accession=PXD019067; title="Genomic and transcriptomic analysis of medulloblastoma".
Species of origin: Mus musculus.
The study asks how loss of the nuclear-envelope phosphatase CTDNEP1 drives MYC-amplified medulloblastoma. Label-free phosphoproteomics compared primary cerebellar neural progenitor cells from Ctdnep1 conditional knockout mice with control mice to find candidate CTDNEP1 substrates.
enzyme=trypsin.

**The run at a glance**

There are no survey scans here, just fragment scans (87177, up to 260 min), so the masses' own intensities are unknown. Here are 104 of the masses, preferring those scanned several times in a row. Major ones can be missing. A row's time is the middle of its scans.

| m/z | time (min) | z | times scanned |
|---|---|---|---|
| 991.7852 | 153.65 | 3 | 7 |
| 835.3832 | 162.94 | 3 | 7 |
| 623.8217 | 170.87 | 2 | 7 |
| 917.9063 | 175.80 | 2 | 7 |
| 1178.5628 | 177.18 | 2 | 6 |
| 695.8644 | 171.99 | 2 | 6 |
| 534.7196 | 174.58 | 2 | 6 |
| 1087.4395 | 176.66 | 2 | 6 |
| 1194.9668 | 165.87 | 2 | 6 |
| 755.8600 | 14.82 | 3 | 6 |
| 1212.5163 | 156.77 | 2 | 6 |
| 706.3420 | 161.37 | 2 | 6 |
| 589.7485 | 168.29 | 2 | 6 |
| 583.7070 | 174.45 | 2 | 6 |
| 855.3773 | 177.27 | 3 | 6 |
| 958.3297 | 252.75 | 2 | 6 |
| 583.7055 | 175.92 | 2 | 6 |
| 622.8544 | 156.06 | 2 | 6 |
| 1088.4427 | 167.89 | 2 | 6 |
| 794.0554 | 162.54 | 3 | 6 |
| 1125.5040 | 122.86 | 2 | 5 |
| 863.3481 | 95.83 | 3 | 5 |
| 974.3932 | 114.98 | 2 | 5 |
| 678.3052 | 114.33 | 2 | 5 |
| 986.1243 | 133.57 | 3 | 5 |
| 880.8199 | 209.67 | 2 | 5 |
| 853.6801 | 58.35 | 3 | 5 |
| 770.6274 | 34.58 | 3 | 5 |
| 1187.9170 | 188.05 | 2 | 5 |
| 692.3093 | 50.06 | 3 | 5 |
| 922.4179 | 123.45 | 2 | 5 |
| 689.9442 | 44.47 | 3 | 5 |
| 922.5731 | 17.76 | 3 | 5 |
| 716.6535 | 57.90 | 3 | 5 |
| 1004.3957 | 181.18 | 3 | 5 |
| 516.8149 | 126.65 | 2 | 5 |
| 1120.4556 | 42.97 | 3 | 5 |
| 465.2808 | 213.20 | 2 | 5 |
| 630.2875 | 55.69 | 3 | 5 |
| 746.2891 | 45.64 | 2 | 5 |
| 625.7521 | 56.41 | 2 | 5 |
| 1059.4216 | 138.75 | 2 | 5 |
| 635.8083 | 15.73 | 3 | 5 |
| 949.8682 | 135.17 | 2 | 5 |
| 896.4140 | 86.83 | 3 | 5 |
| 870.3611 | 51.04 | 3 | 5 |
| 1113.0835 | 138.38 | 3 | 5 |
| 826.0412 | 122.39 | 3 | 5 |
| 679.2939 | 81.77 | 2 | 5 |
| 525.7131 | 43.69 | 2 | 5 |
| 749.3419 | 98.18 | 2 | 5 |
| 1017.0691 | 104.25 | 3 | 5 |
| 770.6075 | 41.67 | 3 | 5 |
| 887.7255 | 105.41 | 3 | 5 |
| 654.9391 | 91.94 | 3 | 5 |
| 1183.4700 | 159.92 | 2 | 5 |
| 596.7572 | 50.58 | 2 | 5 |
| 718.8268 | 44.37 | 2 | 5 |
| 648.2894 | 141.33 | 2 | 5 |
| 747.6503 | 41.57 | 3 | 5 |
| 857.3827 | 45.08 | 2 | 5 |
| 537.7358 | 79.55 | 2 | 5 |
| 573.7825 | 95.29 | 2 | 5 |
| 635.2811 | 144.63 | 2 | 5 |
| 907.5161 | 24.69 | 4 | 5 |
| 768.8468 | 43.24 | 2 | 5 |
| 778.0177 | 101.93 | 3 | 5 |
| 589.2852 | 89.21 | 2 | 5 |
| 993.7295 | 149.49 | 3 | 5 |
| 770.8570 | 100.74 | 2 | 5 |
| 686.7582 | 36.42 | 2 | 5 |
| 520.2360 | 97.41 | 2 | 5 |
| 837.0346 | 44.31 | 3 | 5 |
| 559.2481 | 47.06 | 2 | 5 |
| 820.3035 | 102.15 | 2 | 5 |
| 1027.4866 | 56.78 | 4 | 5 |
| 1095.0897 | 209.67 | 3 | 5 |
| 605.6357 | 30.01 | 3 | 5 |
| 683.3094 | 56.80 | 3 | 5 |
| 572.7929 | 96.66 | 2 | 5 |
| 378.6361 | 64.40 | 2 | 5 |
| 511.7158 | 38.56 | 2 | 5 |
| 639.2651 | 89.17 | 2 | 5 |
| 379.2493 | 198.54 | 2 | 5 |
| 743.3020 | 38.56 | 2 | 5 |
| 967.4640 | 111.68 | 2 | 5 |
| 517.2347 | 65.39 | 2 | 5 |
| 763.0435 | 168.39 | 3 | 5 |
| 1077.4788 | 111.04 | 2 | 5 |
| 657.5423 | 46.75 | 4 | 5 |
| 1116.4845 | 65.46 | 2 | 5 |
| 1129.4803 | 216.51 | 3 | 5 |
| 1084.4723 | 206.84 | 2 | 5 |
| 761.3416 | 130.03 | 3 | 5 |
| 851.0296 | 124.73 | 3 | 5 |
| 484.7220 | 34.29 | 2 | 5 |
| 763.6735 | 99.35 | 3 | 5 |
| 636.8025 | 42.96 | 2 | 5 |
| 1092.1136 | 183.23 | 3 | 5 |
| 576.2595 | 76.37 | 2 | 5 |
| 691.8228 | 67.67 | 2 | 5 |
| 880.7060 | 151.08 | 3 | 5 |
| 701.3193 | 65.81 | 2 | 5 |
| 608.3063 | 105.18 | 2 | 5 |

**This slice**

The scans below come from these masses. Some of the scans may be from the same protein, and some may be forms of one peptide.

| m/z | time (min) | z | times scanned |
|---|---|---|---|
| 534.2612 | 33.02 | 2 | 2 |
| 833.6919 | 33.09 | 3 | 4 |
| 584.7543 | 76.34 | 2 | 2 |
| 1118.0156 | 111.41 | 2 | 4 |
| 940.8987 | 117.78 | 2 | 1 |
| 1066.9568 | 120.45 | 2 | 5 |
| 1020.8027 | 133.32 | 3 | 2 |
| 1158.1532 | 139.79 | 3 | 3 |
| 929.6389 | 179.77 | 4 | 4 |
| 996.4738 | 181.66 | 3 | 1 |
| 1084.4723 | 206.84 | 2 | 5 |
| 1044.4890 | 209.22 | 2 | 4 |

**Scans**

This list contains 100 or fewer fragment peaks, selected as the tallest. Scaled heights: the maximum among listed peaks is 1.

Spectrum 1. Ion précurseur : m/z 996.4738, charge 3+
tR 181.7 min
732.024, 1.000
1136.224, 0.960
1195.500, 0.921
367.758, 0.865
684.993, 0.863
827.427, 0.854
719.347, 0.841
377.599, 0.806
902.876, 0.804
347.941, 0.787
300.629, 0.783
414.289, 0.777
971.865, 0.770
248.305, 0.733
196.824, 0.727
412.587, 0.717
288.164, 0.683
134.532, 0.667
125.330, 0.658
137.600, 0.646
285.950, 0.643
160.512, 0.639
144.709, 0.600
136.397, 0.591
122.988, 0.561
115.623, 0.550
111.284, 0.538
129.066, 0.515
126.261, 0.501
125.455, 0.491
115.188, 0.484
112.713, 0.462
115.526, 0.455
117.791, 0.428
Suggested sequence: unidentified

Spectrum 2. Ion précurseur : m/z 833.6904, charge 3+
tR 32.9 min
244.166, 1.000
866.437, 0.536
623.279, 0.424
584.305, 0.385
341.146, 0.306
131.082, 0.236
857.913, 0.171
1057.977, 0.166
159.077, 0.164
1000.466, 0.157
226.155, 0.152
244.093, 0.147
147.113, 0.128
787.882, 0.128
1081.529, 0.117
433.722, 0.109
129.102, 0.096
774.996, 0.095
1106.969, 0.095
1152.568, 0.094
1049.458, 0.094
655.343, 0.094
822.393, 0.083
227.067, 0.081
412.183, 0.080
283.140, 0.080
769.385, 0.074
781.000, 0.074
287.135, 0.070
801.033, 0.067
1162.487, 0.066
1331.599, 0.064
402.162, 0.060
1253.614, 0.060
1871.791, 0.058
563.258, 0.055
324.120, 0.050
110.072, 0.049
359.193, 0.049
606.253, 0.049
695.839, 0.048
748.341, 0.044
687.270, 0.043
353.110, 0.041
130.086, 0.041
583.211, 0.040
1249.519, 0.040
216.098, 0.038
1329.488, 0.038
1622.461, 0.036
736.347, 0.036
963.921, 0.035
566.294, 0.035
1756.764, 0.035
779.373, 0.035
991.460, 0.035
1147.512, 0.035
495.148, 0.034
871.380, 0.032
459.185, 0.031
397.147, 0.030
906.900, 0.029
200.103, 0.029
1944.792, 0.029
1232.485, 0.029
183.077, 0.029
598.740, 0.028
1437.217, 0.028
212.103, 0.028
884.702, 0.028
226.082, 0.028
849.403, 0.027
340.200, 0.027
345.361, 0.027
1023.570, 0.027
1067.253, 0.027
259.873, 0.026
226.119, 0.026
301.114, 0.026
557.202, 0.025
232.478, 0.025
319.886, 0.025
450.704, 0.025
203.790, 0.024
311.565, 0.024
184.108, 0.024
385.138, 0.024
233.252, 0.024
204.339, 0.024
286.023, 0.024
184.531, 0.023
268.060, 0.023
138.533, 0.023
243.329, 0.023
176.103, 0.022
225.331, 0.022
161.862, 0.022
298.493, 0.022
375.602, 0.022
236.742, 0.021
Suggested sequence: SAQDGNNAS[+79.9663]PSHTASQPNAPQDPK (99%)
Fragment annotation:
110.07  H immonium
129.10  y_1-H2O
130.09  y_1-NH3
131.08  a_2
147.11  y_1
159.08  b_2
184.11  int. PN-CO
200.10  int. AQ
212.10  int. PN
216.10  int. SQ
226.12  int. QP
226.16  y_2-H2O
244.09  int. QD
244.17  y_2
283.14  int. PNA
287.14  b_3
301.11  int. QDG
341.15  int. PQD
359.19  y_3
385.14  b_4-NH3
402.16  b_4
412.18  int. APQD
433.72  y_8^2
459.19  b_5
566.29  y_5-H2O
584.31  y_5
623.28  int. PNAPQD
655.34  y_6
687.27  b_7
695.84  y_13^2
769.39  y_7
779.37  y_15-NH3^2
781.00  y_22^3
787.88  y_15^2
801.03  precursor-H3PO4^3
822.39  y_16-H3PO4^2
857.91  y_17-H3PO4^2
866.44  y_8
871.38  y_16^2
906.90  y_17^2
963.92  y_18^2
1000.47  y_20-H3PO4^2
1049.46  y_20^2
1057.98  y_21-H3PO4^2
1081.53  y_10
1106.97  y_21^2
1152.57  y_11
1162.49  y_22-NH3^2
1249.52  b_13-H3PO4
1253.61  y_12
1329.49  b_13-H2O

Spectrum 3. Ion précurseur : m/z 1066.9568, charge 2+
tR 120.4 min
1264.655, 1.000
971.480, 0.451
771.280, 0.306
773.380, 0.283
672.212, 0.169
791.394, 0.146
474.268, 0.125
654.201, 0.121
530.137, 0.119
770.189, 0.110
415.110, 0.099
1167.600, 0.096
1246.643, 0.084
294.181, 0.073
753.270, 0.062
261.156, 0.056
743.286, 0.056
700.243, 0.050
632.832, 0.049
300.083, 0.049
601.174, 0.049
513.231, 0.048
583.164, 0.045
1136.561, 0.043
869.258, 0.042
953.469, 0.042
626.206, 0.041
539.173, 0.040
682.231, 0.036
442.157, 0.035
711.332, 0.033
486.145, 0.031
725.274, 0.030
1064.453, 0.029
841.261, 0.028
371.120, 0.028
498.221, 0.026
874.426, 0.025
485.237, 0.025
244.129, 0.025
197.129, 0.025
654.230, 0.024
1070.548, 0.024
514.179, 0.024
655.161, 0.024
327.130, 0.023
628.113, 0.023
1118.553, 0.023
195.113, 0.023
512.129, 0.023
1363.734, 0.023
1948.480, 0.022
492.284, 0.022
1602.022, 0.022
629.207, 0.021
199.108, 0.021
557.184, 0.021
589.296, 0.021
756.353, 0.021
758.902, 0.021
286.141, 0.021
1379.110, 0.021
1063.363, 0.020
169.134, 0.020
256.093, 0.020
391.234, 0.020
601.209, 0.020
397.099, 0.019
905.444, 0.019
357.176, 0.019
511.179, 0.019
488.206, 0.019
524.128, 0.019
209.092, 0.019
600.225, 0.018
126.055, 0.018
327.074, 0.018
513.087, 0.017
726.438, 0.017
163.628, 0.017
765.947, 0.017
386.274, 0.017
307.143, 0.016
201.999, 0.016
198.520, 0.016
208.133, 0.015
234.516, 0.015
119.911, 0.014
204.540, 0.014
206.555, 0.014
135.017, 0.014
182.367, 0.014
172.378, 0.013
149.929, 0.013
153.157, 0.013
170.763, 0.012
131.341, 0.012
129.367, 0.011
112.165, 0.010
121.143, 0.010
Suggested sequence: AADS[+79.9663]DDDVPPVPTPSDGGVNK (99%)
Fragment annotation:
169.13  int. VP-CO
195.11  int. PP
197.13  int. VP
199.11  int. PT
244.13  y_2-NH3
261.16  y_2
286.14  int. TPS
294.18  int. VPP
327.13  b_4-H3PO4
391.23  int. PPVP
442.16  b_5-H3PO4
474.27  y_5
492.28  int. PPVPT
498.22  int. PTPSD
513.09  int. DS[+79.9663]DD
513.23  int. PSDGGV
557.18  b_6-H3PO4
589.30  y_6
632.83  y_13^2
655.16  b_6
672.21  b_7-H3PO4
756.35  y_8-NH3
770.19  b_7
771.28  b_8-H3PO4
773.38  y_8
841.26  a_8
869.26  b_8
874.43  y_9
953.47  y_10-H2O
971.48  y_10
1063.36  b_10
1064.45  b_11-H3PO4
1070.55  y_11
1167.60  y_12
1246.64  y_13-H2O
1264.66  y_13
1363.73  y_14

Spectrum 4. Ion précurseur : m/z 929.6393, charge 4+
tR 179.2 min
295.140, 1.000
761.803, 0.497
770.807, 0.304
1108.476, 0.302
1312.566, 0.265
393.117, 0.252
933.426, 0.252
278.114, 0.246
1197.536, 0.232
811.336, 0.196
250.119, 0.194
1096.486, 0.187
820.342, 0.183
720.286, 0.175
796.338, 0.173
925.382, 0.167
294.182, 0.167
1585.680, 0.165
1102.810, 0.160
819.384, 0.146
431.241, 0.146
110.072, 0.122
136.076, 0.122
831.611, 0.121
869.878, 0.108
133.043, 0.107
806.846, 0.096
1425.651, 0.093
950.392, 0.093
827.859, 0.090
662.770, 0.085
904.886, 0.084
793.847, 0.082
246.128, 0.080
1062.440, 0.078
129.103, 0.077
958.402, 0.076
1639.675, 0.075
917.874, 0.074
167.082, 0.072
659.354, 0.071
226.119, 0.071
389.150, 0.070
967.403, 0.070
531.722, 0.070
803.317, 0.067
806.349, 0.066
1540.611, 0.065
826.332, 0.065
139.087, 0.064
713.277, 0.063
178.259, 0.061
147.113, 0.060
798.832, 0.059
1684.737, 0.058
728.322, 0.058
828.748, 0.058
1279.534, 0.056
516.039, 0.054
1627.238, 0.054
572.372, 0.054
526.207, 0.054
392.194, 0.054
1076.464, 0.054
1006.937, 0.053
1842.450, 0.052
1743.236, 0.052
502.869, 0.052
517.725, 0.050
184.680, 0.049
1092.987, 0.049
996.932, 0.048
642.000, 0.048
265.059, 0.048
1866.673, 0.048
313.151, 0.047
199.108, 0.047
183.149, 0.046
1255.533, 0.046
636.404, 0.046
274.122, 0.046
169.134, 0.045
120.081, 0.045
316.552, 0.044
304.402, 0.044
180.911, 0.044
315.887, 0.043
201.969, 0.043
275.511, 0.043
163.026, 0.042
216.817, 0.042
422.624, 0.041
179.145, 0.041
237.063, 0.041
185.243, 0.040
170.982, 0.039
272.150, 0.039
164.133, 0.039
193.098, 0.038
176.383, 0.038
Suggested sequence: S[+79.9663]PQPPVEEEDEHFDDTVVC[+57.0215]LDTYNC[+57.0215]DLHFK (99%)
Fragment annotation:
110.07  H immonium
120.08  F immonium
129.10  y_1-H2O
133.04  C(cam) immonium
136.08  Y immonium
147.11  y_1
167.08  b_2-H3PO4
226.12  int. PQ
237.06  a_2
246.13  int. C[+57.0215]L-CO
250.12  int. YN-CO
265.06  b_2
274.12  int. C[+57.0215]L
278.11  int. YN
294.18  y_2
295.14  b_3-H3PO4
389.15  int. C[+57.0215]LD
392.19  b_4-H3PO4
393.12  b_3
431.24  y_3
526.21  int. C[+57.0215]DLH
659.35  y_5
819.38  y_6
831.61  y_27^4
917.87  b_16-H3PO4^2
925.38  precursor-NH3^4
933.43  y_7
967.40  b_17-H3PO4^2
1096.49  y_8
1108.48  y_27^3
1197.54  y_9
1255.53  y_20-H2O^2
1312.57  y_10
1425.65  y_11
1585.68  y_12
1684.74  y_13

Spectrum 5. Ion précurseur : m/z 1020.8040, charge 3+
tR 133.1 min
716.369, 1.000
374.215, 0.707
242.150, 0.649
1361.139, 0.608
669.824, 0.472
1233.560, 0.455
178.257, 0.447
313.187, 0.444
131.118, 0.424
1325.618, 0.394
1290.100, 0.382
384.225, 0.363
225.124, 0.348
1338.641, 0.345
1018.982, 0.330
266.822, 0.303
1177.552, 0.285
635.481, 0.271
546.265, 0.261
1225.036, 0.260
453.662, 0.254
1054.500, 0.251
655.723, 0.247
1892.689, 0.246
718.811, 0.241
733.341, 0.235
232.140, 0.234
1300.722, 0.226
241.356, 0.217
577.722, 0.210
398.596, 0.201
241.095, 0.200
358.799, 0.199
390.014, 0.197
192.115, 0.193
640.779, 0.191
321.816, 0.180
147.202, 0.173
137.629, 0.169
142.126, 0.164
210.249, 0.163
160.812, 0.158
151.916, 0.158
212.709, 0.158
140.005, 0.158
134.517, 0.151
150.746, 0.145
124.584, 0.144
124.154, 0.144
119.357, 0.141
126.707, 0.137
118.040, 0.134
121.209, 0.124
Suggested sequence: LQAALDNEAGGRPAMEPGNGS[+79.9663]LDLGGDAAGR (90%)
Fragment annotation:
225.12  b_2-NH3
232.14  y_2
242.15  b_2
313.19  b_3
374.22  y_4
384.23  b_4
546.27  y_6
669.82  y_15-H3PO4^2
716.37  y_8
718.81  y_15^2
1018.98  y_22-H3PO4^2
1054.50  y_23-H3PO4^2
1225.04  y_25^2
1233.56  y_26-H3PO4^2
1290.10  y_27-H3PO4^2
1325.62  y_28-H3PO4^2
1338.64  y_15-H3PO4
1361.14  y_29-H3PO4^2

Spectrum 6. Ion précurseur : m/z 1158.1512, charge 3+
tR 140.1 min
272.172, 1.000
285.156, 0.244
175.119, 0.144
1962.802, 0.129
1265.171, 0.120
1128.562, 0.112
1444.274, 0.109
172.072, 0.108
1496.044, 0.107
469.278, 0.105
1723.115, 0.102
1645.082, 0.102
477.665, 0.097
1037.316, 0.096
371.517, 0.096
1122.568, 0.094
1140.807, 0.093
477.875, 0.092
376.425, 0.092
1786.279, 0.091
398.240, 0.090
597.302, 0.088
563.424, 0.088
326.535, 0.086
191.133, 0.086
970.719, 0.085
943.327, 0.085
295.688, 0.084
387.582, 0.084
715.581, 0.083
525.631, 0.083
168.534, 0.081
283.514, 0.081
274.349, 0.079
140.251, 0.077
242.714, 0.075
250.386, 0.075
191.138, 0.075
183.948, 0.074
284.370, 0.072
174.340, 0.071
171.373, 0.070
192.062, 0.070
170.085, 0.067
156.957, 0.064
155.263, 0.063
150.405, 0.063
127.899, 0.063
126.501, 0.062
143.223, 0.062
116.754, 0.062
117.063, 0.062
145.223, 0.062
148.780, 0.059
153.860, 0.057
Suggested sequence: NGILAIEGTGSDVDDDMSGDEKQDNES[+79.9663]NVDPR (75%) or NGILAIEGTGSDVDDDMS[+79.9663]GDEKQDNESNVDPR (10%)
Localization is not certain.
Fragment annotation, assuming the first:
172.07  b_2
175.12  y_1
272.17  y_2
285.16  b_3
398.24  b_4
469.28  b_5
1128.56  b_12

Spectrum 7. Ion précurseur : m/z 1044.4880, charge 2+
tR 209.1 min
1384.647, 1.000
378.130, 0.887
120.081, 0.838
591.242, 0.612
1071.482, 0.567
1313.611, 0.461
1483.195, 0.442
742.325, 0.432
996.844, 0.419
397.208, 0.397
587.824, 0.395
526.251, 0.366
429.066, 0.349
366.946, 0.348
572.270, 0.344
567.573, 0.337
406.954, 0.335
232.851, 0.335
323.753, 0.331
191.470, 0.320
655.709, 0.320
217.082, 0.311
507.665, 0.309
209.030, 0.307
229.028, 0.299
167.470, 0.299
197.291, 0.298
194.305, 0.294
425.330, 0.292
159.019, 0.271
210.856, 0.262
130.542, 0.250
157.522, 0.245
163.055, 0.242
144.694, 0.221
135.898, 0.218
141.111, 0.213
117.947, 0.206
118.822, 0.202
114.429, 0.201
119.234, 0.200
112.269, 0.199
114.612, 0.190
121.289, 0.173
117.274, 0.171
Suggested sequence: AAFDDAIAELDTLSEESYK (90%)
Fragment annotation:
120.08  F immonium
378.13  int. FDD
397.21  y_3
526.25  y_4
591.24  b_6
742.33  y_6
1071.48  y_9
1313.61  y_11
1384.65  y_12

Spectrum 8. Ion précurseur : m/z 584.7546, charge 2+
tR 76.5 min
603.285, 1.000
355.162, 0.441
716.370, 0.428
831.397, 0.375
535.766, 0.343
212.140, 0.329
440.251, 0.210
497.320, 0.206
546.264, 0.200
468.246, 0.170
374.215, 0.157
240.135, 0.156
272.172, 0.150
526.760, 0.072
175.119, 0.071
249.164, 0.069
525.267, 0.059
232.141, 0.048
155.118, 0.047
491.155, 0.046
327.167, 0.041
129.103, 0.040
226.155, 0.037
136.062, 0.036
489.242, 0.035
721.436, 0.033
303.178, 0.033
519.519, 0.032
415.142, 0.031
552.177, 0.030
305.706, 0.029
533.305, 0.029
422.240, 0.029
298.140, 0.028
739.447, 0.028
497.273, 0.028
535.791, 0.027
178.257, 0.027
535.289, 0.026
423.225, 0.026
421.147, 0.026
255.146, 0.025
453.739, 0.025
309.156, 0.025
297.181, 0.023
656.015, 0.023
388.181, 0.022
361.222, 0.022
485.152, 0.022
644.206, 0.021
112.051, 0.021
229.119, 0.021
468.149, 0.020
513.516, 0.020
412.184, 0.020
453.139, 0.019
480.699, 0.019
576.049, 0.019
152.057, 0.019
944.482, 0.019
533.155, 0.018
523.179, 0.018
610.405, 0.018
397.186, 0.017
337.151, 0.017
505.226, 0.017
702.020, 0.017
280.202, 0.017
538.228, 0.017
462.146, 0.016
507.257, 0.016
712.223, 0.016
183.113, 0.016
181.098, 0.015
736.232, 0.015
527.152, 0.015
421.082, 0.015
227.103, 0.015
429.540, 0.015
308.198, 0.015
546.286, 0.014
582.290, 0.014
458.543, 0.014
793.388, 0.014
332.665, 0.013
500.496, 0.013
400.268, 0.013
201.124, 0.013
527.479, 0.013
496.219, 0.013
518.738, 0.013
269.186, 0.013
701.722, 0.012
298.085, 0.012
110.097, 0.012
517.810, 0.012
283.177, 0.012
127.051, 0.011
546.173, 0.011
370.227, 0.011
Compared with scan 5, this peptide measures about 1891.90 Da lighter. Recurring here: scan 5's y_2, y_4, y_6 and y_8.
Suggested sequence: GS[+79.9663]LDLGGDAAGR (99%)
Fragment annotation:
127.05  b_2-H3PO4
175.12  y_1
201.12  int. LD-CO
229.12  int. LD
232.14  y_2
240.14  b_3-H3PO4
303.18  y_3
355.16  b_4-H3PO4
374.22  y_4
453.14  b_4
468.25  b_5-H3PO4
489.24  y_5
507.26  y_11-H3PO4^2
525.27  b_6-H3PO4
535.77  precursor-H3PO4^2
546.26  y_6
582.29  b_7-H3PO4
603.29  y_7
716.37  y_8
831.40  y_9
944.48  y_10

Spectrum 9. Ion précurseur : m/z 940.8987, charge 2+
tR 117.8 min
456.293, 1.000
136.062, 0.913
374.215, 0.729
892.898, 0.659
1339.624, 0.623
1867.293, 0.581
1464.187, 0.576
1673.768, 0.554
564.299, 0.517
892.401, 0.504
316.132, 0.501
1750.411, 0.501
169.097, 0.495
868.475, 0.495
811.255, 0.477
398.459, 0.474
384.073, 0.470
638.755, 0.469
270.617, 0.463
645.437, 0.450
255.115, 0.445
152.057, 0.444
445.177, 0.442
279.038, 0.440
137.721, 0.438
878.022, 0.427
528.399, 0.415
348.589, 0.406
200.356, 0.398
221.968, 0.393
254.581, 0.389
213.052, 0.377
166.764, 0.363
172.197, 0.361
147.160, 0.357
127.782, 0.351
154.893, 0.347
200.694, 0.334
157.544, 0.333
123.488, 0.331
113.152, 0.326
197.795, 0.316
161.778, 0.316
Suggested sequence: PAM[+15.9949]EPGNGS[+79.9663]LDLGGDAAGR (60%)
Fragment annotation:
169.10  b_2
316.13  b_3
374.22  y_4
445.18  b_4

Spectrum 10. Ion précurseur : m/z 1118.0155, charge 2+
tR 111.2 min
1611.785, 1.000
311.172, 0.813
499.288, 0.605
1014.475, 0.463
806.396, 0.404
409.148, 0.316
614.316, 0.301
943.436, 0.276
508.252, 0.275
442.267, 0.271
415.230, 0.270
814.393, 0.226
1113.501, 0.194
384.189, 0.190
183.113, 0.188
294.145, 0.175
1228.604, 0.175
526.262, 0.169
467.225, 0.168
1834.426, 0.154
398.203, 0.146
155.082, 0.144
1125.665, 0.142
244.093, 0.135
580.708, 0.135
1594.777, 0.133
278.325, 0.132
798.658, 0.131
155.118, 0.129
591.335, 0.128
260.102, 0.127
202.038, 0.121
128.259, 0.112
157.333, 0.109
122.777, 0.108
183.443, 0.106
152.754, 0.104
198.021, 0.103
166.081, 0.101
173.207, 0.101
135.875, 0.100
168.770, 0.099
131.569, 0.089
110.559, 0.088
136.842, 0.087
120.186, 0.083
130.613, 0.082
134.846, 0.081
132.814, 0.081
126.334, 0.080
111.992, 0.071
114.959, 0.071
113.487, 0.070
Suggested sequence: S[+79.9663]LQSQPGTQTLAEAEDGPPTK (99%)
Fragment annotation:
155.08  int. PG
183.11  b_2-H3PO4
311.17  b_3-H3PO4
384.19  int. QPGT
398.20  b_4-H3PO4
409.15  b_3
442.27  y_4
499.29  y_5
526.26  b_5-H3PO4
614.32  y_6
806.40  y_16^2
814.39  y_8
943.44  y_9
1014.48  y_10
1228.60  y_12
1611.79  y_16

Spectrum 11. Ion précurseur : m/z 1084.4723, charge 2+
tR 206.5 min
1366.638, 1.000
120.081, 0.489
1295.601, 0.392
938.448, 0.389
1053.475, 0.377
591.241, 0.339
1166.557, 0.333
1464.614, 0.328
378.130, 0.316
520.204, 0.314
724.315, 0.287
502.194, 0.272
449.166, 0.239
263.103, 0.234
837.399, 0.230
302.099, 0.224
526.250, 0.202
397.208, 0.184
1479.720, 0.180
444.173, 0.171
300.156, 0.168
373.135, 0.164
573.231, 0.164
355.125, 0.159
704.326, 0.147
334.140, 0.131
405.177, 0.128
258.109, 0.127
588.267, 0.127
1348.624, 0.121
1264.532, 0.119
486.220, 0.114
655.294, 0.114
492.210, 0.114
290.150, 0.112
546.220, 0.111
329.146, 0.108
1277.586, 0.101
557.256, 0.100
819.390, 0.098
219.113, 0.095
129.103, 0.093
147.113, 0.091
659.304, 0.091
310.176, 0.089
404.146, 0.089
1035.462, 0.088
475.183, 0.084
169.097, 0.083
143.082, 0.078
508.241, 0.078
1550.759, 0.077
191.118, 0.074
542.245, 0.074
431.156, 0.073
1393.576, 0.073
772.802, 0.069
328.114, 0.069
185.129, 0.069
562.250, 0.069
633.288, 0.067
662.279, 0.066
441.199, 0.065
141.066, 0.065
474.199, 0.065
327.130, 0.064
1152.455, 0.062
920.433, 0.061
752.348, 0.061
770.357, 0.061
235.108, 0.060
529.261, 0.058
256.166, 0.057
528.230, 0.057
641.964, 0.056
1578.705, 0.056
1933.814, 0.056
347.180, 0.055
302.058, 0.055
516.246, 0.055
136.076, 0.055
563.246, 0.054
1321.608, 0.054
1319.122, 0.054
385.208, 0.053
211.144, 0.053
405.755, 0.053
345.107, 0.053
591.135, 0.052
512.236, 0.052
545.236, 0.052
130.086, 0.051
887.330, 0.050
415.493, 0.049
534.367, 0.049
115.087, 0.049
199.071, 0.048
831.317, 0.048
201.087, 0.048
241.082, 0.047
Against scan 7, the neutral mass is about 79.97 Da heavier. Recurring here: that scan's b_6, y_3 and y_4. Moved by the same mass: scan 7's y_11 to 1393.58, y_12 to 1464.61.
Suggested sequence: AAFDDAIAELDTLS[+79.9663]EESYK (98%)
Fragment annotation:
115.09  a_2
120.08  F immonium
129.10  y_1-H2O
130.09  y_1-NH3
136.08  Y immonium
143.08  b_2
147.11  y_1
185.13  int. AI
191.12  int. AF-CO
201.09  int. AE
219.11  int. AF
235.11  int. FD-CO
256.17  int. AIA
263.10  int. FD
290.15  b_3
300.16  int. DAI
302.10  int. DDA
310.18  y_2
334.14  int. AFD
378.13  int. FDD
385.21  int. AIAE
397.21  y_3
405.18  b_4
449.17  int. AFDD
492.21  a_5
502.19  b_5-H2O
508.24  y_4-H2O
520.20  b_5
526.25  y_4
563.25  a_6
573.23  b_6-H2O
591.24  b_6
655.29  y_5
704.33  b_7
724.32  y_6-H3PO4
837.40  y_7-H3PO4
938.45  y_8-H3PO4
1053.48  y_9-H3PO4
1166.56  y_10-H3PO4
1264.53  y_10
1295.60  y_11-H3PO4
1366.64  y_12-H3PO4
1393.58  y_11
1464.61  y_12
1479.72  y_13-H3PO4
1550.76  y_14-H3PO4

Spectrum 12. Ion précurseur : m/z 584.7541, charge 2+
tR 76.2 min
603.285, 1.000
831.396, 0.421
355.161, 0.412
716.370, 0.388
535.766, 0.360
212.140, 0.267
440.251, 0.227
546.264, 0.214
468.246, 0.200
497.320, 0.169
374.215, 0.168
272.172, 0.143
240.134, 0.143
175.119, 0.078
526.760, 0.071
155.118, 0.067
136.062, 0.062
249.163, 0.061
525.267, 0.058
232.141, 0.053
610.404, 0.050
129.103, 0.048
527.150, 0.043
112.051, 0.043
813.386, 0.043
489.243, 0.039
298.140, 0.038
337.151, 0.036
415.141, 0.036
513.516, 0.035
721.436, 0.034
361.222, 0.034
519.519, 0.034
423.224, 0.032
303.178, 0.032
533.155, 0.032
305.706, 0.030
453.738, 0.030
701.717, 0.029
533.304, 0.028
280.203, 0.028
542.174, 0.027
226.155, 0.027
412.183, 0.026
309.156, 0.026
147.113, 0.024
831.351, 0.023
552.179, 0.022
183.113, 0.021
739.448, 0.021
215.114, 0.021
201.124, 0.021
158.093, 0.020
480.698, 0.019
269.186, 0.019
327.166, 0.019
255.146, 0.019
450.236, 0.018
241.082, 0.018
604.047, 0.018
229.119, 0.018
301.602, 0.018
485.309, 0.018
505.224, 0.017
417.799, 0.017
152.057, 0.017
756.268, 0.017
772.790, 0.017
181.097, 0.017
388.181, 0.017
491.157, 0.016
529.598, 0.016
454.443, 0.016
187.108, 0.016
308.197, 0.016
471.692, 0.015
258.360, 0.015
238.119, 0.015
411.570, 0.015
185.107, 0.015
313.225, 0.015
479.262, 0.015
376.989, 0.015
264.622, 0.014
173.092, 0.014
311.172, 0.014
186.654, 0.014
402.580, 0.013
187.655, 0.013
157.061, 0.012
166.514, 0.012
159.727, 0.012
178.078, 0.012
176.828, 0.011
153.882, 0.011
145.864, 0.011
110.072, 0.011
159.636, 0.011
Same precursor as scan 8 and at about the same time. Recurring here: that scan's y_2, y_3, y_4, y_5, y_6, y_7, y_8 and y_9.
Suggested sequence: GS[+79.9663]LDLGGDAAGR (99%)
Fragment annotation:
158.09  y_1-NH3
175.12  y_1
201.12  int. LD-CO
215.11  y_2-NH3
229.12  int. LD
232.14  y_2
240.13  b_3-H3PO4
303.18  y_3
355.16  b_4-H3PO4
374.22  y_4
468.25  b_5-H3PO4
489.24  y_5
525.27  b_6-H3PO4
535.77  precursor-H3PO4^2
546.26  y_6
603.29  y_7
716.37  y_8
813.39  y_9-H2O
831.40  y_9

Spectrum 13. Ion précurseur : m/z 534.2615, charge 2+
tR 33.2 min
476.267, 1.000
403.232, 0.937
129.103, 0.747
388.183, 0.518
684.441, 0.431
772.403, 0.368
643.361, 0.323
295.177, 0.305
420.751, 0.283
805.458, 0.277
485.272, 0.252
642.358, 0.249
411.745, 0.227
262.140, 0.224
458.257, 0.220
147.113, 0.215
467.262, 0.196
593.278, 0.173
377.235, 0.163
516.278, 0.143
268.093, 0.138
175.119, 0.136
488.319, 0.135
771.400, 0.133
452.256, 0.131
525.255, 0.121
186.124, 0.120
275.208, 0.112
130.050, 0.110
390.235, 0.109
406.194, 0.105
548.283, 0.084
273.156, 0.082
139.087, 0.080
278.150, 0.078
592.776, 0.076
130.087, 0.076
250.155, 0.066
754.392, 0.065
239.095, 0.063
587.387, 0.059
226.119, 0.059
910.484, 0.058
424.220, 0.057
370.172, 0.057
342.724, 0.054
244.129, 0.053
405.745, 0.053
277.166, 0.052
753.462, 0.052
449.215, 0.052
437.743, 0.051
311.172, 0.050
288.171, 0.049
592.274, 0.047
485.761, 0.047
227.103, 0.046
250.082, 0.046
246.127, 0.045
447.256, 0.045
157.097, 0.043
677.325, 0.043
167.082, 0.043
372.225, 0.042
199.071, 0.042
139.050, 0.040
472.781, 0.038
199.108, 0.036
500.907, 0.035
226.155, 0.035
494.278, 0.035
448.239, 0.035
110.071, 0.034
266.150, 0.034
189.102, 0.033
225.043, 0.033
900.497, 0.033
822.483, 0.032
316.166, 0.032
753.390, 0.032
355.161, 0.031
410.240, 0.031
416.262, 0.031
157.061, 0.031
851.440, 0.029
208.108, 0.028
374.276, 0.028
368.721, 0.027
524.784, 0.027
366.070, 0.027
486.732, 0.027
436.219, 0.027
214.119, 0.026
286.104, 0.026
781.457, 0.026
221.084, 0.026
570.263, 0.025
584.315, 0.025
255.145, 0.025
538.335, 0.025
Suggested sequence: [+42.0106]-SSS[+79.9663]PVNVKK (99%)
Fragment annotation:
129.10  y_1-H2O
130.05  b_1
130.09  y_1-NH3
147.11  y_1
199.07  b_2-H2O
275.21  y_2
286.10  b_3-H3PO4
342.72  y_6^2
366.07  b_3-H2O
374.28  y_3
377.24  y_7-H3PO4^2
420.75  y_8-H3PO4^2
485.27  precursor-H3PO4^2
488.32  y_4
525.26  precursor-H2O^2
587.39  y_5
684.44  y_6
753.46  y_7-H3PO4
851.44  y_7

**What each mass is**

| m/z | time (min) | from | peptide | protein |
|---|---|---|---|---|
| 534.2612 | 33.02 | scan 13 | [+42.0106]-SSS[+79.9663]PVNVKK | Hnrnpu |
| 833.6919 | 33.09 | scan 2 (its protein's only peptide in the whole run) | SAQDGNNAS[+79.9663]PSHTASQPNAPQDPK | Dzip3 (rests on one peptide) |
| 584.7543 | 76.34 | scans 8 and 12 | GS[+79.9663]LDLGGDAAGR | Hnrnpu |
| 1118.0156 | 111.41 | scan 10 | S[+79.9663]LQSQPGTQTLAEAEDGPPTK | Toe1 |
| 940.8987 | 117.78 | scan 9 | PAM[+15.9949]EPGNGS[+79.9663]LDLGGDAAGR (uncertain) | Hnrnpu, if the peptide is right |
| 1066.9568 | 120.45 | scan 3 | AADS[+79.9663]DDDVPPVPTPSDGGVNK | Toe1 |
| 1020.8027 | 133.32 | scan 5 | LQAALDNEAGGRPAMEPGNGS[+79.9663]LDLGGDAAGR | Hnrnpu |
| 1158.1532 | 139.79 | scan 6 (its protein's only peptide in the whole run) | NGILAIEGTGSDVDDDMSGDEKQDNES[+79.9663]NVDPR (site uncertain) | Usp9x (rests on one peptide) |
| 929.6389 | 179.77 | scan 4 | S[+79.9663]PQPPVEEEDEHFDDTVVC[+57.0215]LDTYNC[+57.0215]DLHFK | Hnrnpu |
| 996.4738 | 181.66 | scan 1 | unlabelled | - |
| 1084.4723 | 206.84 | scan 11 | AAFDDAIAELDTLS[+79.9663]EESYK | Ywhae |
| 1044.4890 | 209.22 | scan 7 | AAFDDAIAELDTLSEESYK | Ywhae |

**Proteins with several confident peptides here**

- Scans 3 and 10: 2 peptides of Target of EGR1 protein 1 (Toe1, Q9D2E2). These scans cover residues 2-22 and 349-369 of its 511 residues.
- Scans 4, 5, 8, 12 and 13: 4 peptides of Heterogeneous nuclear ribonucleoprotein U (Hnrnpu, Q8VEK3). These scans cover residues 2-10, 38-68 and 247-276 of its 800 residues. Scan 9 may belong here too.